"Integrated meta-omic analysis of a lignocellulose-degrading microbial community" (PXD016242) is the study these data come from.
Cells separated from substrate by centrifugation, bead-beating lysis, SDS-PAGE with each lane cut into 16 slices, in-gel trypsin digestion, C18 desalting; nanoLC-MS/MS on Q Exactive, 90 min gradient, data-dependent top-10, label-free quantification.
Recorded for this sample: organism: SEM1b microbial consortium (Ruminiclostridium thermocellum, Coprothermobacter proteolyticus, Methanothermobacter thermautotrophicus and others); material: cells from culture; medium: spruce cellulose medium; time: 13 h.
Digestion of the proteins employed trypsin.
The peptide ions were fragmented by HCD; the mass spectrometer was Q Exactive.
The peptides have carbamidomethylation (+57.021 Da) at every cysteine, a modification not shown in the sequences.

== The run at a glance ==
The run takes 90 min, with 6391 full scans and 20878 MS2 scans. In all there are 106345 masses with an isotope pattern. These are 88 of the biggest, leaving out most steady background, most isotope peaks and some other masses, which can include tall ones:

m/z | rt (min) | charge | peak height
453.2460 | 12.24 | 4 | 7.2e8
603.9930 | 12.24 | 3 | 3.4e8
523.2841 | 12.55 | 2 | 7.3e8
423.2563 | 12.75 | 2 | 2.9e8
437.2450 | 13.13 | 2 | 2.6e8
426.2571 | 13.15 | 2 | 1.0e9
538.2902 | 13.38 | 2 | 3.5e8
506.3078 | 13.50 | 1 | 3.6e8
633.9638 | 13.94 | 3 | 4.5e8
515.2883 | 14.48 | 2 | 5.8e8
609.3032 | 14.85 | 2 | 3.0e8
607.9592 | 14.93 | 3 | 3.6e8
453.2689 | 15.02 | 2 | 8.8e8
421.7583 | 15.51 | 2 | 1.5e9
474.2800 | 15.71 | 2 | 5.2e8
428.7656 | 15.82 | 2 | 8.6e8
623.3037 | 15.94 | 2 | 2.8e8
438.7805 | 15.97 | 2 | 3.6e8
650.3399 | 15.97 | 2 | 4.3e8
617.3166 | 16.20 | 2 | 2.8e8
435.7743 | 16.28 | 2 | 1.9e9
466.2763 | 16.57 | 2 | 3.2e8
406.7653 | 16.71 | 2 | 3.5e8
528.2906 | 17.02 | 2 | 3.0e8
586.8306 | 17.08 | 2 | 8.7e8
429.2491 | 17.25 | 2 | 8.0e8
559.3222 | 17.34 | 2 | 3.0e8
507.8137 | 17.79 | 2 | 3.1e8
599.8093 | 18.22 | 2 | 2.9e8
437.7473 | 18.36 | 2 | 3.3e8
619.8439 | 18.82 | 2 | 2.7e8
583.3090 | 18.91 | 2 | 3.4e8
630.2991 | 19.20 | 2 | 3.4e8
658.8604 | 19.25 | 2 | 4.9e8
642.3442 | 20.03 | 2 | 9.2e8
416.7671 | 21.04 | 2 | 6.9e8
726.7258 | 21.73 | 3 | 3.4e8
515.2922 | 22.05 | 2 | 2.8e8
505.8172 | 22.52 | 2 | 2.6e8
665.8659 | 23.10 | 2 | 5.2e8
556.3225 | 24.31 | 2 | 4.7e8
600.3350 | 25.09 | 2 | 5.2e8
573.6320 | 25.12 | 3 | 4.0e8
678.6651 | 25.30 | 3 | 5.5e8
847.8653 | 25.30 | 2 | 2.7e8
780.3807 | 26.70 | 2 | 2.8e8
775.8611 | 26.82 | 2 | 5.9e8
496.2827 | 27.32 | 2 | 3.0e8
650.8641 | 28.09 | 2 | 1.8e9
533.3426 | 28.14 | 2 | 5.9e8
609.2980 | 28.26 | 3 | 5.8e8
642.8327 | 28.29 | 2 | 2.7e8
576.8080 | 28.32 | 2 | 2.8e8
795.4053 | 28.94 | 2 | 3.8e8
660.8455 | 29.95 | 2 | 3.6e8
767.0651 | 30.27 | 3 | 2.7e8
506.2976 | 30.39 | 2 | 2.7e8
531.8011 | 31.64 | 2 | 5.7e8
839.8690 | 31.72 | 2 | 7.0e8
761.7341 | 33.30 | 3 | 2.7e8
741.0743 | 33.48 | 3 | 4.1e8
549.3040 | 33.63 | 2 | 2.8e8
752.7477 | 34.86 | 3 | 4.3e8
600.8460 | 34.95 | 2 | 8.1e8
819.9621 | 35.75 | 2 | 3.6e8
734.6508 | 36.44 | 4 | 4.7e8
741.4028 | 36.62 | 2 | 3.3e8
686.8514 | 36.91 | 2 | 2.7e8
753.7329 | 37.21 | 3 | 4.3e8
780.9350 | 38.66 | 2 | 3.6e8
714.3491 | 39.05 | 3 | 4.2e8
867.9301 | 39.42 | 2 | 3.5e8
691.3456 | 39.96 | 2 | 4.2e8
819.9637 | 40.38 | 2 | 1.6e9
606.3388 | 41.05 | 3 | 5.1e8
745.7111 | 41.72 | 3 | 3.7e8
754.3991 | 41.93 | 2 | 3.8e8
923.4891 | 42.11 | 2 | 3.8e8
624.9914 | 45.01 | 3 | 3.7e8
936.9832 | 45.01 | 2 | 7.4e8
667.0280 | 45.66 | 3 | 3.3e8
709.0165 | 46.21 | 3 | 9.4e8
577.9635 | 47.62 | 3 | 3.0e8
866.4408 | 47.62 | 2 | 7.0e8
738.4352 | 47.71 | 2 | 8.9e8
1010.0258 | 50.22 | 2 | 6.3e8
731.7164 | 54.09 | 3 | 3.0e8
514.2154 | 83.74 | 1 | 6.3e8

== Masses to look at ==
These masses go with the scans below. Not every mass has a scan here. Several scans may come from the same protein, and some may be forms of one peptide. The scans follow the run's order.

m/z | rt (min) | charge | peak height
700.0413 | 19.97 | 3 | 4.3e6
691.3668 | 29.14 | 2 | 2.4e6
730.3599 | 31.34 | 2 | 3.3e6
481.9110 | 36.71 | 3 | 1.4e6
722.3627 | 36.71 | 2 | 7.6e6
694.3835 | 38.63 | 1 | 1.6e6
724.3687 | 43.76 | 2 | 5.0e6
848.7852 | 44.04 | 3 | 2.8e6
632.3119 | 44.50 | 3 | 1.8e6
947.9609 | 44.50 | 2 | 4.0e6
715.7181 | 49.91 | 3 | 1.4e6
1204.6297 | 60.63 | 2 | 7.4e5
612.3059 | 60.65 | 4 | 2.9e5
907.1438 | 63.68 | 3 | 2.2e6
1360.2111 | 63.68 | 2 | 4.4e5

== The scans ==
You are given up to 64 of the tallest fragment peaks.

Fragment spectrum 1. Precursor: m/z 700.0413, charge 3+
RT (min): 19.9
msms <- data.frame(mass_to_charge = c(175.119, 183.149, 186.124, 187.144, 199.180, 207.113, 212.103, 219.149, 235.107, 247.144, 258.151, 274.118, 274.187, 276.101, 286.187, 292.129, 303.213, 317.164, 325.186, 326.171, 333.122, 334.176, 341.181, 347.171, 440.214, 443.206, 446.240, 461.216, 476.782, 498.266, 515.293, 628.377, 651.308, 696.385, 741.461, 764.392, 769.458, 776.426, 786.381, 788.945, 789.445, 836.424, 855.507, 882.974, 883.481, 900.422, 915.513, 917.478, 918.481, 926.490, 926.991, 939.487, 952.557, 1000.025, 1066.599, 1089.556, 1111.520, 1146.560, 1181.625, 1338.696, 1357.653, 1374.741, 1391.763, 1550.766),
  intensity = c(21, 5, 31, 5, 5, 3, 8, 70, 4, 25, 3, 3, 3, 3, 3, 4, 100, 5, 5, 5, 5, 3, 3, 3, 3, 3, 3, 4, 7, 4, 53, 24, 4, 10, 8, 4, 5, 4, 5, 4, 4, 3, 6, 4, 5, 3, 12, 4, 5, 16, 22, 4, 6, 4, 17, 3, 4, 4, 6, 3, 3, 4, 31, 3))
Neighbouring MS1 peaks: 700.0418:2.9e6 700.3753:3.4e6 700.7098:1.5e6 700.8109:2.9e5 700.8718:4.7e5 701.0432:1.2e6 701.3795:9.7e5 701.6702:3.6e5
Potential peptides:
#1 VFSGMGKPLDGGPNIIPDKR, near certain
Protein: V-type ATP synthase beta chain (atpB, A3DHP1, Acetivibrio thermocellus)
Marked peaks: y1 = 175.119; y2 = 303.213; y4 = 515.293; y4++ = 258.151; y5 = 628.377; y6 = 741.461; y7 = 855.507; y8 = 952.557; y8++ = 476.782; y10 = 1066.599; y11 = 1181.625; y13 = 1391.763; y13++ = 696.385; y15++ = 788.945; y17++ = 882.974; y18++ = 926.490; y19++ = 1000.025; b2 = 247.144; b3 = 334.176; b12 = 1146.560; b14 = 1357.653; y2-NH3 = 286.187; y4-NH3 = 498.266; y13-NH3 = 1374.741; a2 = 219.149; internal-GK = 186.124; internal-FS-CO = 207.113; internal-PN = 212.103; internal-FS = 235.107; internal-FSG-H2O = 274.118; internal-SGM = 276.101; internal-FSG = 292.129; internal-MGK = 317.164; internal-PNI = 325.186; internal-PLD = 326.171; internal-SGMG = 333.122; internal-PDK = 341.181; internal-PLDGG = 440.214; y15++ M+1 = 789.445; y17++ M+1 = 883.481; y18++ M+1 = 926.991

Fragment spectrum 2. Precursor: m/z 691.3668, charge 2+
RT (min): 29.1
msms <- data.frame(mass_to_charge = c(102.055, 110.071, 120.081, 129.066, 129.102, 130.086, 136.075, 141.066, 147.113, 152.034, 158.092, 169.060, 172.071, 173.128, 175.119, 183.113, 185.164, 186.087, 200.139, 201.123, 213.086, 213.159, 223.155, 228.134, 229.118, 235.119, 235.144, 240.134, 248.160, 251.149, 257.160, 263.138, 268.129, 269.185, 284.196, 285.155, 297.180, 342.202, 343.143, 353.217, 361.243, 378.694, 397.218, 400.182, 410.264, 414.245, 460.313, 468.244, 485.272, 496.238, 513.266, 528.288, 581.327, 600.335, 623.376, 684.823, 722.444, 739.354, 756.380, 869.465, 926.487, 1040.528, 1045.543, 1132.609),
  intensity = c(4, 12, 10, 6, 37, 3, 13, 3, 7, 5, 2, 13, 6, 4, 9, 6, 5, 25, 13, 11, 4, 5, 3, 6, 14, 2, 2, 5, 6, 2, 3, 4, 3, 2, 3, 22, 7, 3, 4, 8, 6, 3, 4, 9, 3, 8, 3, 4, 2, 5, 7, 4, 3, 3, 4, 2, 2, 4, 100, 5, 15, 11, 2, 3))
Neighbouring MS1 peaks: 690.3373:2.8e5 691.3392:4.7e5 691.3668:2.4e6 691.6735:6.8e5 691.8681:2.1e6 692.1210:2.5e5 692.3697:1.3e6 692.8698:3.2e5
Potential peptides:
#1 LDINGLPMNPAAR, near certain
Protein: V-type ATP synthase beta chain (atpB, A3DHP1, Acetivibrio thermocellus)
Marked peaks: y1 = 175.119; y4 = 414.245; y5 = 528.288; y7 = 756.380; y7++ = 378.694; y8 = 869.465; y9 = 926.487; y10 = 1040.528; b2 = 229.118; b3 = 342.202; b5 = 513.266; y1-NH3 = 158.092; y4-NH3 = 397.218; y7-NH3 = 739.354; b5-NH3 = 496.238; a2 = 201.123; a5 = 485.272; internal-PAA = 240.134; internal-ING = 285.155; internal-PMN = 343.143; internal-DING = 400.182

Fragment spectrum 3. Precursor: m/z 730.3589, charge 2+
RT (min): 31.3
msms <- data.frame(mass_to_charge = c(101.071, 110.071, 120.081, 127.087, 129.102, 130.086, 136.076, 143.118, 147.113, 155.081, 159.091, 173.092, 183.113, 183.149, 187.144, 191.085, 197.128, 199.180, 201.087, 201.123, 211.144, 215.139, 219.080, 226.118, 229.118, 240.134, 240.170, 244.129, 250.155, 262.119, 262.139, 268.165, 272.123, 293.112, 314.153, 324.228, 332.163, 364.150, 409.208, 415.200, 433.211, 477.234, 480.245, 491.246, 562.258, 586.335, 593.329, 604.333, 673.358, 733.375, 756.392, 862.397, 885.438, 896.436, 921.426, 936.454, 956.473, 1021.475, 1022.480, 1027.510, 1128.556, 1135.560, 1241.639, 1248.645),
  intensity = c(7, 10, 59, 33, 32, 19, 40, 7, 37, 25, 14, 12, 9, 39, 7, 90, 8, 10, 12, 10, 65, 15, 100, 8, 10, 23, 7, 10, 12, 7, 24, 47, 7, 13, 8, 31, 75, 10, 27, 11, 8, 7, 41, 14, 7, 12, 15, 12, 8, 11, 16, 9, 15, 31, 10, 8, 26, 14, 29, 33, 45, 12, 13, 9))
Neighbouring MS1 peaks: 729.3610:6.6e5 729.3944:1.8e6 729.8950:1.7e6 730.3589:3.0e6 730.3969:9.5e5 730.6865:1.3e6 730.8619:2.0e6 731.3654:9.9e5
Potential peptides:
#1 M[Oxidation]ALTAAEYLAFDK, near certain
Protein: V-type ATP synthase beta chain (atpB, A3DHP1, Acetivibrio thermocellus)
Marked peaks: y1 = 147.113; y2 = 262.139; y3 = 409.208; y4 = 480.245; y5 = 593.329; y6 = 756.392; y7 = 885.438; y8 = 956.473; y9 = 1027.510; y10 = 1128.556; y11 = 1241.639; b2 = 219.080; b3 = 332.163; b4 = 433.211; y1-H2O = 129.102; y1-NH3 = 130.086; y2-H2O = 244.129; b2-CH4SO = 155.081; b3-CH4SO = 268.165; b3-H2O = 314.153; b4-H2O = 415.200; a2 = 191.085; internal-TA = 173.092; internal-LT-CO = 187.144; internal-LT-H2O = 197.128; internal-AE = 201.087; internal-LT = 215.139; internal-AAE = 272.123; internal-EY = 293.112; internal-AEY = 364.150; internal-AEYL = 477.234; immonium F = 120.081; immonium Y = 136.076

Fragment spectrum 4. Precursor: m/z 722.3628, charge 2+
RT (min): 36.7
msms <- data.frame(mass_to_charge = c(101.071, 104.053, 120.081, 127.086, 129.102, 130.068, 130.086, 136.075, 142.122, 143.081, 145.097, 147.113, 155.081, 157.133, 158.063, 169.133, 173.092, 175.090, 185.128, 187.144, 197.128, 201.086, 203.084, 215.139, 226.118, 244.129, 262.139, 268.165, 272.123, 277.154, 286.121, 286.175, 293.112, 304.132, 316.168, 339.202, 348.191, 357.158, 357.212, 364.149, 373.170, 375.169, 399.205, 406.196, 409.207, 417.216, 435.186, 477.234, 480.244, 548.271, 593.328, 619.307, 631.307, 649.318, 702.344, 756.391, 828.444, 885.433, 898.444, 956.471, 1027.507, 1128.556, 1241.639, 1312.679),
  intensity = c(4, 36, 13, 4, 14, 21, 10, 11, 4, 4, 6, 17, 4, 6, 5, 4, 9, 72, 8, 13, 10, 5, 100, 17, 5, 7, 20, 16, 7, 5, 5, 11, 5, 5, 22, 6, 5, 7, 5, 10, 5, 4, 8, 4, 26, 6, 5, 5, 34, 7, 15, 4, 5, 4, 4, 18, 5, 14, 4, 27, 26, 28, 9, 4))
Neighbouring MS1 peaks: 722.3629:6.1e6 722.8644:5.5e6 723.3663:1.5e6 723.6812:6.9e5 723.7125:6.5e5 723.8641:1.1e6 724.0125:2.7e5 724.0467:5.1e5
Against scan 3, this peptide measures about 15.99 Da lighter. Shared peaks include that scan's y4, y5, y6, y7, y8, y9, y10 and y11. Moved by the same mass: scan 3's b2 to 203.084, b3 to 316.168, b4 to 417.216.
Potential peptides:
#1 MALTAAEYLAFDK, near certain
Protein: V-type ATP synthase beta chain (atpB, A3DHP1, Acetivibrio thermocellus)
Marked peaks: y1 = 147.113; y2 = 262.139; y3 = 409.207; y4 = 480.244; y5 = 593.328; y6 = 756.391; y7 = 885.433; y8 = 956.471; y9 = 1027.507; y10 = 1128.556; y11 = 1241.639; y12 = 1312.679; b2 = 203.084; b3 = 316.168; b4 = 417.216; y1-H2O = 129.102; y1-NH3 = 130.086; y2-H2O = 244.129; b4-H2O = 399.205; a2 = 175.090; internal-AA = 143.081; internal-TA-CO = 145.097; internal-TA-H2O = 155.081; internal-AL-CO = 157.133; internal-TA = 173.092; internal-AL = 185.128; internal-LT-CO = 187.144; internal-LT-H2O = 197.128; internal-AE = 201.086; internal-LT = 215.139; internal-ALT-H2O = 268.165; internal-AAE = 272.123; internal-YL = 277.154; internal-ALT = 286.175; internal-EY = 293.112; internal-YLA = 348.191; internal-ALTA = 357.212; internal-AEY = 364.149; internal-TAAE = 373.170; internal-EYL = 406.196; internal-AAEY = 435.186; internal-AEYL = 477.234; immonium M = 104.053; immonium F = 120.081; immonium Y = 136.075

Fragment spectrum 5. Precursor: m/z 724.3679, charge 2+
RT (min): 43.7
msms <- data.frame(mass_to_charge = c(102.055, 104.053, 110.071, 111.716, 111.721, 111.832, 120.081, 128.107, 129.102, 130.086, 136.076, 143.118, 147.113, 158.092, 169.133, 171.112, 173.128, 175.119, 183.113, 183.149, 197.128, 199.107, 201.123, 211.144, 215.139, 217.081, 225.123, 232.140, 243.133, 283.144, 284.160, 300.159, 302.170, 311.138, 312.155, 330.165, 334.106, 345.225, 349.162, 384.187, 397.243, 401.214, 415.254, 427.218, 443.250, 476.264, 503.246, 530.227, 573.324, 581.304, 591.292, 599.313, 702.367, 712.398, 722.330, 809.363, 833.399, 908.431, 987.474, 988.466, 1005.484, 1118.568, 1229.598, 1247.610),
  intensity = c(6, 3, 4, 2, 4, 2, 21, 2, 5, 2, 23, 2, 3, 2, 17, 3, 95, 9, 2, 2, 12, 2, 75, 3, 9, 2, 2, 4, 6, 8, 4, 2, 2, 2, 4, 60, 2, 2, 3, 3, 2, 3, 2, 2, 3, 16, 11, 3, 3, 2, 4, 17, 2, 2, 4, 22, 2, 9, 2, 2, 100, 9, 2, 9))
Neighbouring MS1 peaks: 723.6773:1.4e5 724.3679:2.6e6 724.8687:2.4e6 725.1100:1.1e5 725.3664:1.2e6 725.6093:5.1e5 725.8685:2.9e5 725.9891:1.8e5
Potential peptides:
#1 SIELPVSMDMLGR, near certain
Protein: V-type ATP synthase beta chain (atpB, A3DHP1, Acetivibrio thermocellus)
Marked peaks: y1 = 175.119; y2 = 232.140; y3 = 345.225; y4 = 476.264; y5 = 591.292; y6 = 722.330; y7 = 809.363; y8 = 908.431; y9 = 1005.484; y9++ = 503.246; y10 = 1118.568; y11 = 1247.610; b2 = 201.123; b3 = 330.165; b4 = 443.250; y1-NH3 = 158.092; y9-H2O = 987.474; y9-NH3 = 988.466; y11-H2O = 1229.598; b2-H2O = 183.113; b3-H2O = 312.155; a2 = 173.128; a3 = 302.170; a4 = 415.254; internal-LG-CO = 143.118; internal-PV-CO = 169.133; internal-LG = 171.112; internal-LP-CO = 183.149; internal-PV = 197.128; internal-LP = 211.144; internal-IE-CO = 215.139; internal-IE-H2O = 225.123; internal-IE = 243.133; internal-PVS = 284.160; internal-SMD = 334.106; internal-LPVS = 397.243; internal-PVSMD = 530.227; immonium E = 102.055; immonium M = 104.053

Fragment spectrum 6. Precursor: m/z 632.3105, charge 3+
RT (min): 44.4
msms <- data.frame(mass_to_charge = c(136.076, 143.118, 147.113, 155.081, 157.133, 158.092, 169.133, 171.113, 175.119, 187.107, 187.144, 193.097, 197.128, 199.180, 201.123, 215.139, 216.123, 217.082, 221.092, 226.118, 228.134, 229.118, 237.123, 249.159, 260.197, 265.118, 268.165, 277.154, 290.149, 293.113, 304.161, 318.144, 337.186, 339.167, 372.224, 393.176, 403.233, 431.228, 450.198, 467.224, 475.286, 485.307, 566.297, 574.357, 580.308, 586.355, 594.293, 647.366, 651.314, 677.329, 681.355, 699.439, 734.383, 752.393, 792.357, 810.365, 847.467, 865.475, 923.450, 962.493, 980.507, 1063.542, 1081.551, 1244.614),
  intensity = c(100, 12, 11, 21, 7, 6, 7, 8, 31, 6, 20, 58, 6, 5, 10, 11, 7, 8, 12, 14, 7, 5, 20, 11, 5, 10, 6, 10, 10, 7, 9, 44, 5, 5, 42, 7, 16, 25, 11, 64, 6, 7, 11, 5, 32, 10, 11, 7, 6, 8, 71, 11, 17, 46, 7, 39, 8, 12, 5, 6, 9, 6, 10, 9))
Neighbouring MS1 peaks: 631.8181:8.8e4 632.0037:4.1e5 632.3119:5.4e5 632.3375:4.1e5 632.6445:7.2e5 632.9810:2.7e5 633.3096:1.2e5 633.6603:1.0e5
Potential peptides:
#1 GYPGYLYTDLATIYER, very likely
#2 GYPGYLYTDLATLYER, long shot
The sequence fits with Ile and with Leu.
Protein: V-type ATP synthase beta chain (atpB, A3DHP1, Acetivibrio thermocellus)
Marked peaks for the leading candidate: y1 = 175.119; y2 = 304.161; y3 = 467.224; y4 = 580.308; y5 = 681.355; y6 = 752.393; y7 = 865.475; y8 = 980.507; y9 = 1081.551; y10 = 1244.614; b2 = 221.092; b3 = 318.144; b6 = 651.314; y1-NH3 = 158.092; y3-NH3 = 450.198; y6-H2O = 734.383; y7-H2O = 847.467; y8-H2O = 962.493; y9-H2O = 1063.542; a2 = 193.097; a3 = 290.149; internal-PG = 155.081; internal-TI-CO = 187.144; internal-TI-H2O = 197.128; internal-DL-CO = 201.123; internal-TI = 215.139; internal-TD = 217.082; internal-DL = 229.118; internal-YL-CO = 249.159; internal-YL = 277.154; internal-YE = 293.113; internal-PGYL = 431.228; internal-PGYLY = 594.293; immonium Y = 136.076
Probably mixed in: TYQLGQDFEILTLPQK/3 at m/z 632.00, with y1 = 147.113; b2 = 265.118; y3 = 372.224; b3 = 393.176; y4 = 485.307; y5 = 586.355; y6 = 699.439

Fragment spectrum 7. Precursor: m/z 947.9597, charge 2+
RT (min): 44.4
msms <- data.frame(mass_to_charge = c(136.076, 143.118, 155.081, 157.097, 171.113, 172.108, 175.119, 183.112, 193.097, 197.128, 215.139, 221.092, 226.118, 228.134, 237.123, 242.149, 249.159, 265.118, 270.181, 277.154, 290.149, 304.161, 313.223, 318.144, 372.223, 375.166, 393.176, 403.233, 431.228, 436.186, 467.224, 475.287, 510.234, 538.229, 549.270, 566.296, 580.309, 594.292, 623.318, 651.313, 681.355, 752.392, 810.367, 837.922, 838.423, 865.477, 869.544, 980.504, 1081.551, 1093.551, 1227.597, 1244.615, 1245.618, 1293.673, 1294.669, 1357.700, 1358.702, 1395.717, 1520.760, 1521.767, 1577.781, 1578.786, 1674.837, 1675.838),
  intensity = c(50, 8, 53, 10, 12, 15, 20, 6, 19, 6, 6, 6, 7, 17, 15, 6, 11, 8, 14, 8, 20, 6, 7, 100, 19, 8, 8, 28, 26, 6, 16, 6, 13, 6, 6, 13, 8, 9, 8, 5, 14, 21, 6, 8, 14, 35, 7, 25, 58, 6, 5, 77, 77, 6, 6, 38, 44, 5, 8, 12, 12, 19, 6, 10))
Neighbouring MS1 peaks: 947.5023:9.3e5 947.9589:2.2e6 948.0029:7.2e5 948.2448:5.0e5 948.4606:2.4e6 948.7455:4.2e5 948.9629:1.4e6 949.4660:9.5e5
Same neutral mass as scan 6, at another charge and at about the same time. Shared peaks include that scan's y3, y4, y5, y6, y7, y8, y9 and y10.
Potential peptides:
#1 GYPGYLYTDLATIYER, likely
#2 GYPGYLYTDLATLYER, long shot
The sequence fits with Ile and with Leu.
Protein: V-type ATP synthase beta chain (atpB, A3DHP1, Acetivibrio thermocellus)
Marked peaks for the leading candidate: y1 = 175.119; y2 = 304.161; y3 = 467.224; y4 = 580.309; y5 = 681.355; y6 = 752.392; y7 = 865.477; y8 = 980.504; y9 = 1081.551; y10 = 1244.615; y11 = 1357.700; y12 = 1520.760; y13 = 1577.781; y14 = 1674.837; y14++ = 837.922; b2 = 221.092; b3 = 318.144; b4 = 375.166; b5 = 538.229; b6 = 651.313; y10-NH3 = 1227.597; a2 = 193.097; a3 = 290.149; a5 = 510.234; a6 = 623.318; internal-PG = 155.081; internal-TI-H2O = 197.128; internal-TI = 215.139; internal-YT-CO = 237.123; internal-YL-CO = 249.159; internal-YT = 265.118; internal-YL = 277.154; internal-PGYL = 431.228; internal-PGYLY = 594.292; immonium Y = 136.076; y14++ M+1 = 838.423; y10 M+1 = 1245.618; y11 M+1 = 1358.702; y12 M+1 = 1521.767; y13 M+1 = 1578.786; y14 M+1 = 1675.838

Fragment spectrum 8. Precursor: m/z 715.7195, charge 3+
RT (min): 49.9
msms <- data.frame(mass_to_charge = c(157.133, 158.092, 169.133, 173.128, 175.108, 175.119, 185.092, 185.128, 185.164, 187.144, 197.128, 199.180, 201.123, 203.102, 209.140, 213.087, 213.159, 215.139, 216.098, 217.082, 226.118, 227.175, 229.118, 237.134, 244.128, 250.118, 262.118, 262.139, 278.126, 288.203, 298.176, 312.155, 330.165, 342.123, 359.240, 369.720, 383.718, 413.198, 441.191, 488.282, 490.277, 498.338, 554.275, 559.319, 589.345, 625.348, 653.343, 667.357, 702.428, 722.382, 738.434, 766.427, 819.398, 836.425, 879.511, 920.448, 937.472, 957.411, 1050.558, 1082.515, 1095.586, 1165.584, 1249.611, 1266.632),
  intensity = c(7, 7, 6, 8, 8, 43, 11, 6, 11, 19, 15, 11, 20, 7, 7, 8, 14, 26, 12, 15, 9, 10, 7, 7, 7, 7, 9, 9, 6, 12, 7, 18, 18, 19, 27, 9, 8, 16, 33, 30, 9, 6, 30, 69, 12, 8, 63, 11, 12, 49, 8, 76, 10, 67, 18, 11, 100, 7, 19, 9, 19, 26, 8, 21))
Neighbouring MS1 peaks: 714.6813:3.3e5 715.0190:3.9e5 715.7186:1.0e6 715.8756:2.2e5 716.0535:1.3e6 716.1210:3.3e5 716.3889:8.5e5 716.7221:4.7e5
Potential peptides:
#1 GM[Oxidation]HVLVIITDITNYAEALR, near certain
Protein: V-type ATP synthase beta chain (atpB, A3DHP1, Acetivibrio thermocellus)
Marked peaks: y1 = 175.119; y2 = 288.203; y3 = 359.240; y4 = 488.282; y5 = 559.319; y6 = 722.382; y7 = 836.425; y8 = 937.472; y9 = 1050.558; y10 = 1165.584; y11 = 1266.632; b3 = 342.123; b4 = 441.191; b5 = 554.275; b6 = 653.343; b7 = 766.427; b7++ = 383.718; b8 = 879.511; b10 = 1095.586; y1-NH3 = 158.092; y7-NH3 = 819.398; y8-NH3 = 920.448; y11-NH3 = 1249.611; b3-CH4SO = 278.126; b5-CH4SO = 490.277; b6-CH4SO = 589.345; b7-CH4SO = 702.428; a4 = 413.198; a6 = 625.348; a7 = 738.434; internal-AL-CO = 157.133; internal-AL = 185.128; internal-VL-CO = 185.164; internal-IT-CO = 187.144; internal-IT-H2O = 197.128; internal-II-CO = 199.180; internal-DI-CO = 201.123; internal-HV-CO = 209.140; internal-VL = 213.159; internal-IT = 215.139; internal-TN = 216.098; internal-TD = 217.082; internal-II = 227.175; internal-DI = 229.118; internal-HV = 237.134; internal-ITD-H2O = 312.155; internal-ITD = 330.165

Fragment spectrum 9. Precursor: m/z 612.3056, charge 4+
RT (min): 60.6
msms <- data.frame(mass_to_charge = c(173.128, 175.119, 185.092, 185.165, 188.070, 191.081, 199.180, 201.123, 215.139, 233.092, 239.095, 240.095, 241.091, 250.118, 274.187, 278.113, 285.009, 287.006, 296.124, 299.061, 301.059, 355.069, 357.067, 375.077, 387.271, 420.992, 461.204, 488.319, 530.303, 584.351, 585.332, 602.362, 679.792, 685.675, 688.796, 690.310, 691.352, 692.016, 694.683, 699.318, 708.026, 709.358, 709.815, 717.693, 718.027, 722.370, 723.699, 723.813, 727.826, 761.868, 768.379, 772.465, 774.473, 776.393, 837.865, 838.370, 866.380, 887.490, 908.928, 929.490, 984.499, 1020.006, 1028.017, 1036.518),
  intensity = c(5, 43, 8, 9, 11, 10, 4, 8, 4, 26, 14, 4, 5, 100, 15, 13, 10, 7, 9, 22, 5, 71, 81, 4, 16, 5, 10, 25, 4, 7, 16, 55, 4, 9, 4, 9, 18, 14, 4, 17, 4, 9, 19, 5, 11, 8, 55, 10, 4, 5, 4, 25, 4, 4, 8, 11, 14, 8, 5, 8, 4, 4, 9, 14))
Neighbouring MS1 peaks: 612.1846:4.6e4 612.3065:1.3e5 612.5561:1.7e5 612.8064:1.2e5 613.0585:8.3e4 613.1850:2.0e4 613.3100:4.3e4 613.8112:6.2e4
Potential peptides:
#1 NYPSEFIQTGISAIDGLNTLVR, carrying a potassium ion in place of a proton (+37.956 Da) at an undetermined site, toss-up
Protein: V-type ATP synthase beta chain (atpB, A3DHP1, Acetivibrio thermocellus), if the peptide is right
Marked peaks: y1 = 175.119; y2 = 274.187; y3 = 387.271; y4 = 488.319; y5 = 602.362; y7 = 772.465; y19++ = 1036.518; b2 = 278.113; y5-H2O = 584.351; y5-NH3 = 585.332; y18-NH3++ = 984.499; y19-NH3++ = 1028.017; a2 = 250.118; internal-PSEF = 461.204

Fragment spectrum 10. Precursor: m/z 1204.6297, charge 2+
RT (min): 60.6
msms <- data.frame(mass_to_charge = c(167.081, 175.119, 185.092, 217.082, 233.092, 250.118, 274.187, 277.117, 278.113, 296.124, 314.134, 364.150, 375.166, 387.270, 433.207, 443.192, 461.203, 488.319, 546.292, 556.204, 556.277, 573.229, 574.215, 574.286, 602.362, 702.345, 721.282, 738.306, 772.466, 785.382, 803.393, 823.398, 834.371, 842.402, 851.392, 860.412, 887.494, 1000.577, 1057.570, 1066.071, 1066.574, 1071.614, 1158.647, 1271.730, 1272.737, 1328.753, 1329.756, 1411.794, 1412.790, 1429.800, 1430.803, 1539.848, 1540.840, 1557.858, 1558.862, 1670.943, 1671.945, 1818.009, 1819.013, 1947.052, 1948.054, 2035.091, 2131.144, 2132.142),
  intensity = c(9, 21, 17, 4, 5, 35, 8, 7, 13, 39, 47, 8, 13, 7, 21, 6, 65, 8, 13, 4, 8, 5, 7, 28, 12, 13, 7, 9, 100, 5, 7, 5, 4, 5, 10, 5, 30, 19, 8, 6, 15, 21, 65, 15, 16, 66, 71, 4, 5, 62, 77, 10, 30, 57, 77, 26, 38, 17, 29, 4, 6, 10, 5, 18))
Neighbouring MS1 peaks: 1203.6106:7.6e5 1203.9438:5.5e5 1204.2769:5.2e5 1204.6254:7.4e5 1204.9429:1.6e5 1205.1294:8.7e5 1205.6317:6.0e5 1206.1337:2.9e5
Potential peptides:
#1 NYPSEFIQTGISAIDGLNTLVR, near certain
Protein: V-type ATP synthase beta chain (atpB, A3DHP1, Acetivibrio thermocellus)
Marked peaks: y1 = 175.119; y2 = 274.187; y3 = 387.270; y4 = 488.319; y5 = 602.362; y7 = 772.466; y8 = 887.494; y9 = 1000.577; y10 = 1071.614; y11 = 1158.647; y12 = 1271.730; y13 = 1328.753; y14 = 1429.800; y15 = 1557.858; y16 = 1670.943; y17 = 1818.009; y18 = 1947.052; y20 = 2131.144; y20++ = 1066.071; b2 = 278.113; b3 = 375.166; b6 = 738.306; b7 = 851.392; y14-H2O = 1411.794; y15-H2O = 1539.848; y15-NH3 = 1540.840; b5-H2O = 573.229; b5-NH3 = 574.215; b6-NH3 = 721.282; b7-NH3 = 834.371; a2 = 250.118; a7 = 823.398; internal-PS-H2O = 167.081; internal-PS = 185.092; internal-SE = 217.082; internal-EF = 277.117; internal-PSE-H2O = 296.124; internal-PSE = 314.134; internal-SEF = 364.150; internal-PSEF = 461.203; internal-PSEFI = 574.286; internal-PSEFIQ = 702.345; y12 M+1 = 1272.737; y13 M+1 = 1329.756; y14-H2O M+1 = 1412.790; y14 M+1 = 1430.803; y15 M+1 = 1558.862; y16 M+1 = 1671.945; y17 M+1 = 1819.013; y18 M+1 = 1948.054

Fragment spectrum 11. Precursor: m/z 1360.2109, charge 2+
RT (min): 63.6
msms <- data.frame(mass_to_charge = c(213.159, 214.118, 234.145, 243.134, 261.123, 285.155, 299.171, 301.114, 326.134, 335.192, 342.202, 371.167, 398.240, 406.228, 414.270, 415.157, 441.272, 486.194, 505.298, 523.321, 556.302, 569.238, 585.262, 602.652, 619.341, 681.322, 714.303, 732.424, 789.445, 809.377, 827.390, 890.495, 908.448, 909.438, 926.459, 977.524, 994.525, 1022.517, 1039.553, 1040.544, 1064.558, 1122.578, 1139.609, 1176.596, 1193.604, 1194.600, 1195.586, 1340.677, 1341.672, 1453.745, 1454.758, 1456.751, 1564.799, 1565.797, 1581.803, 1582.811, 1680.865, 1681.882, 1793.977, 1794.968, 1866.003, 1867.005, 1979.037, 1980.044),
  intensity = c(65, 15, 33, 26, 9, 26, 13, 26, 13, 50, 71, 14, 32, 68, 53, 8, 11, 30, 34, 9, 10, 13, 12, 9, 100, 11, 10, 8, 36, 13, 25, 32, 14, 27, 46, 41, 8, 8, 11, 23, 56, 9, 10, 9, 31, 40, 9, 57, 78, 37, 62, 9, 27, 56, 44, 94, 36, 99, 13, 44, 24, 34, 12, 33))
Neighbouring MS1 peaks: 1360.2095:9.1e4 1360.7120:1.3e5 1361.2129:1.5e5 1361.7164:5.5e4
Potential peptides:
#1 VLEVDGQNALVQLFESSTGINVATSK, near certain
Protein: V-type ATP synthase beta chain (atpB, A3DHP1, Acetivibrio thermocellus)
Marked peaks: y2 = 234.145; y3 = 335.192; y4 = 406.228; y5 = 505.298; y6 = 619.341; y7 = 732.424; y8 = 789.445; y9 = 890.495; y10 = 977.524; y11 = 1064.558; y12 = 1193.604; y13 = 1340.677; y14 = 1453.745; y15 = 1581.803; y16 = 1680.865; y17 = 1793.977; y19 = 1979.037; b2 = 213.159; b3 = 342.202; b4 = 441.272; b5 = 556.302; b9 = 926.459; b10 = 1039.553; y15-NH3 = 1564.799; b9-H2O = 908.448; b9-NH3 = 909.438; b10-NH3 = 1022.517; internal-NV = 214.118; internal-LE = 243.134; internal-GIN = 285.155; internal-NAL = 299.171; internal-DGQ = 301.114; internal-GQNA = 371.167; internal-NALV = 398.240; internal-DGQN = 415.157; y12 M+1 = 1194.600; y13 M+1 = 1341.672; y14 M+1 = 1454.758

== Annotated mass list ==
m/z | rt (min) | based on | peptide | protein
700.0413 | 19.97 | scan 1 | VFSGMGKPLDGGPNIIPDKR | atpB
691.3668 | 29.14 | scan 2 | LDINGLPMNPAAR | atpB
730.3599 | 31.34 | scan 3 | M[Oxidation]ALTAAEYLAFDK | atpB
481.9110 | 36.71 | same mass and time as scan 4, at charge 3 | MALTAAEYLAFDK | atpB
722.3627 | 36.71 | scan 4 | MALTAAEYLAFDK | atpB
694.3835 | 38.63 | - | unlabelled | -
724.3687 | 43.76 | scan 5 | SIELPVSMDMLGR | atpB
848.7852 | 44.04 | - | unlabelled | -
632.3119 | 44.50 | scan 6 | GYPGYLYTDLATIYER | atpB
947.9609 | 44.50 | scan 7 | GYPGYLYTDLATIYER (I or L uncertain) | atpB
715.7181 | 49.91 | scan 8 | GM[Oxidation]HVLVIITDITNYAEALR | atpB
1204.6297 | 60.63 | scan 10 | NYPSEFIQTGISAIDGLNTLVR | atpB
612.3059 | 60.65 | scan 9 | NYPSEFIQTGISAIDGLNTLVR and a potassium ion in place of a proton (+37.956 Da), position not fixed by the fragments (only a guess) | atpB, if the peptide is right
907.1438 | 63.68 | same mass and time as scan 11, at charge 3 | VLEVDGQNALVQLFESSTGINVATSK | atpB
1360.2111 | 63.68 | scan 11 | VLEVDGQNALVQLFESSTGINVATSK | atpB

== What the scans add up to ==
- Scans 1, 2, 3, 4, 5, 6, 7, 8, 10 and 11: 8 peptides of V-type ATP synthase beta chain (atpB, A3DHP1, Acetivibrio thermocellus). These scans cover residues 44-69, 76-143, 227-258 and 272-287 of its 460 residues. Scan 9 may belong here too.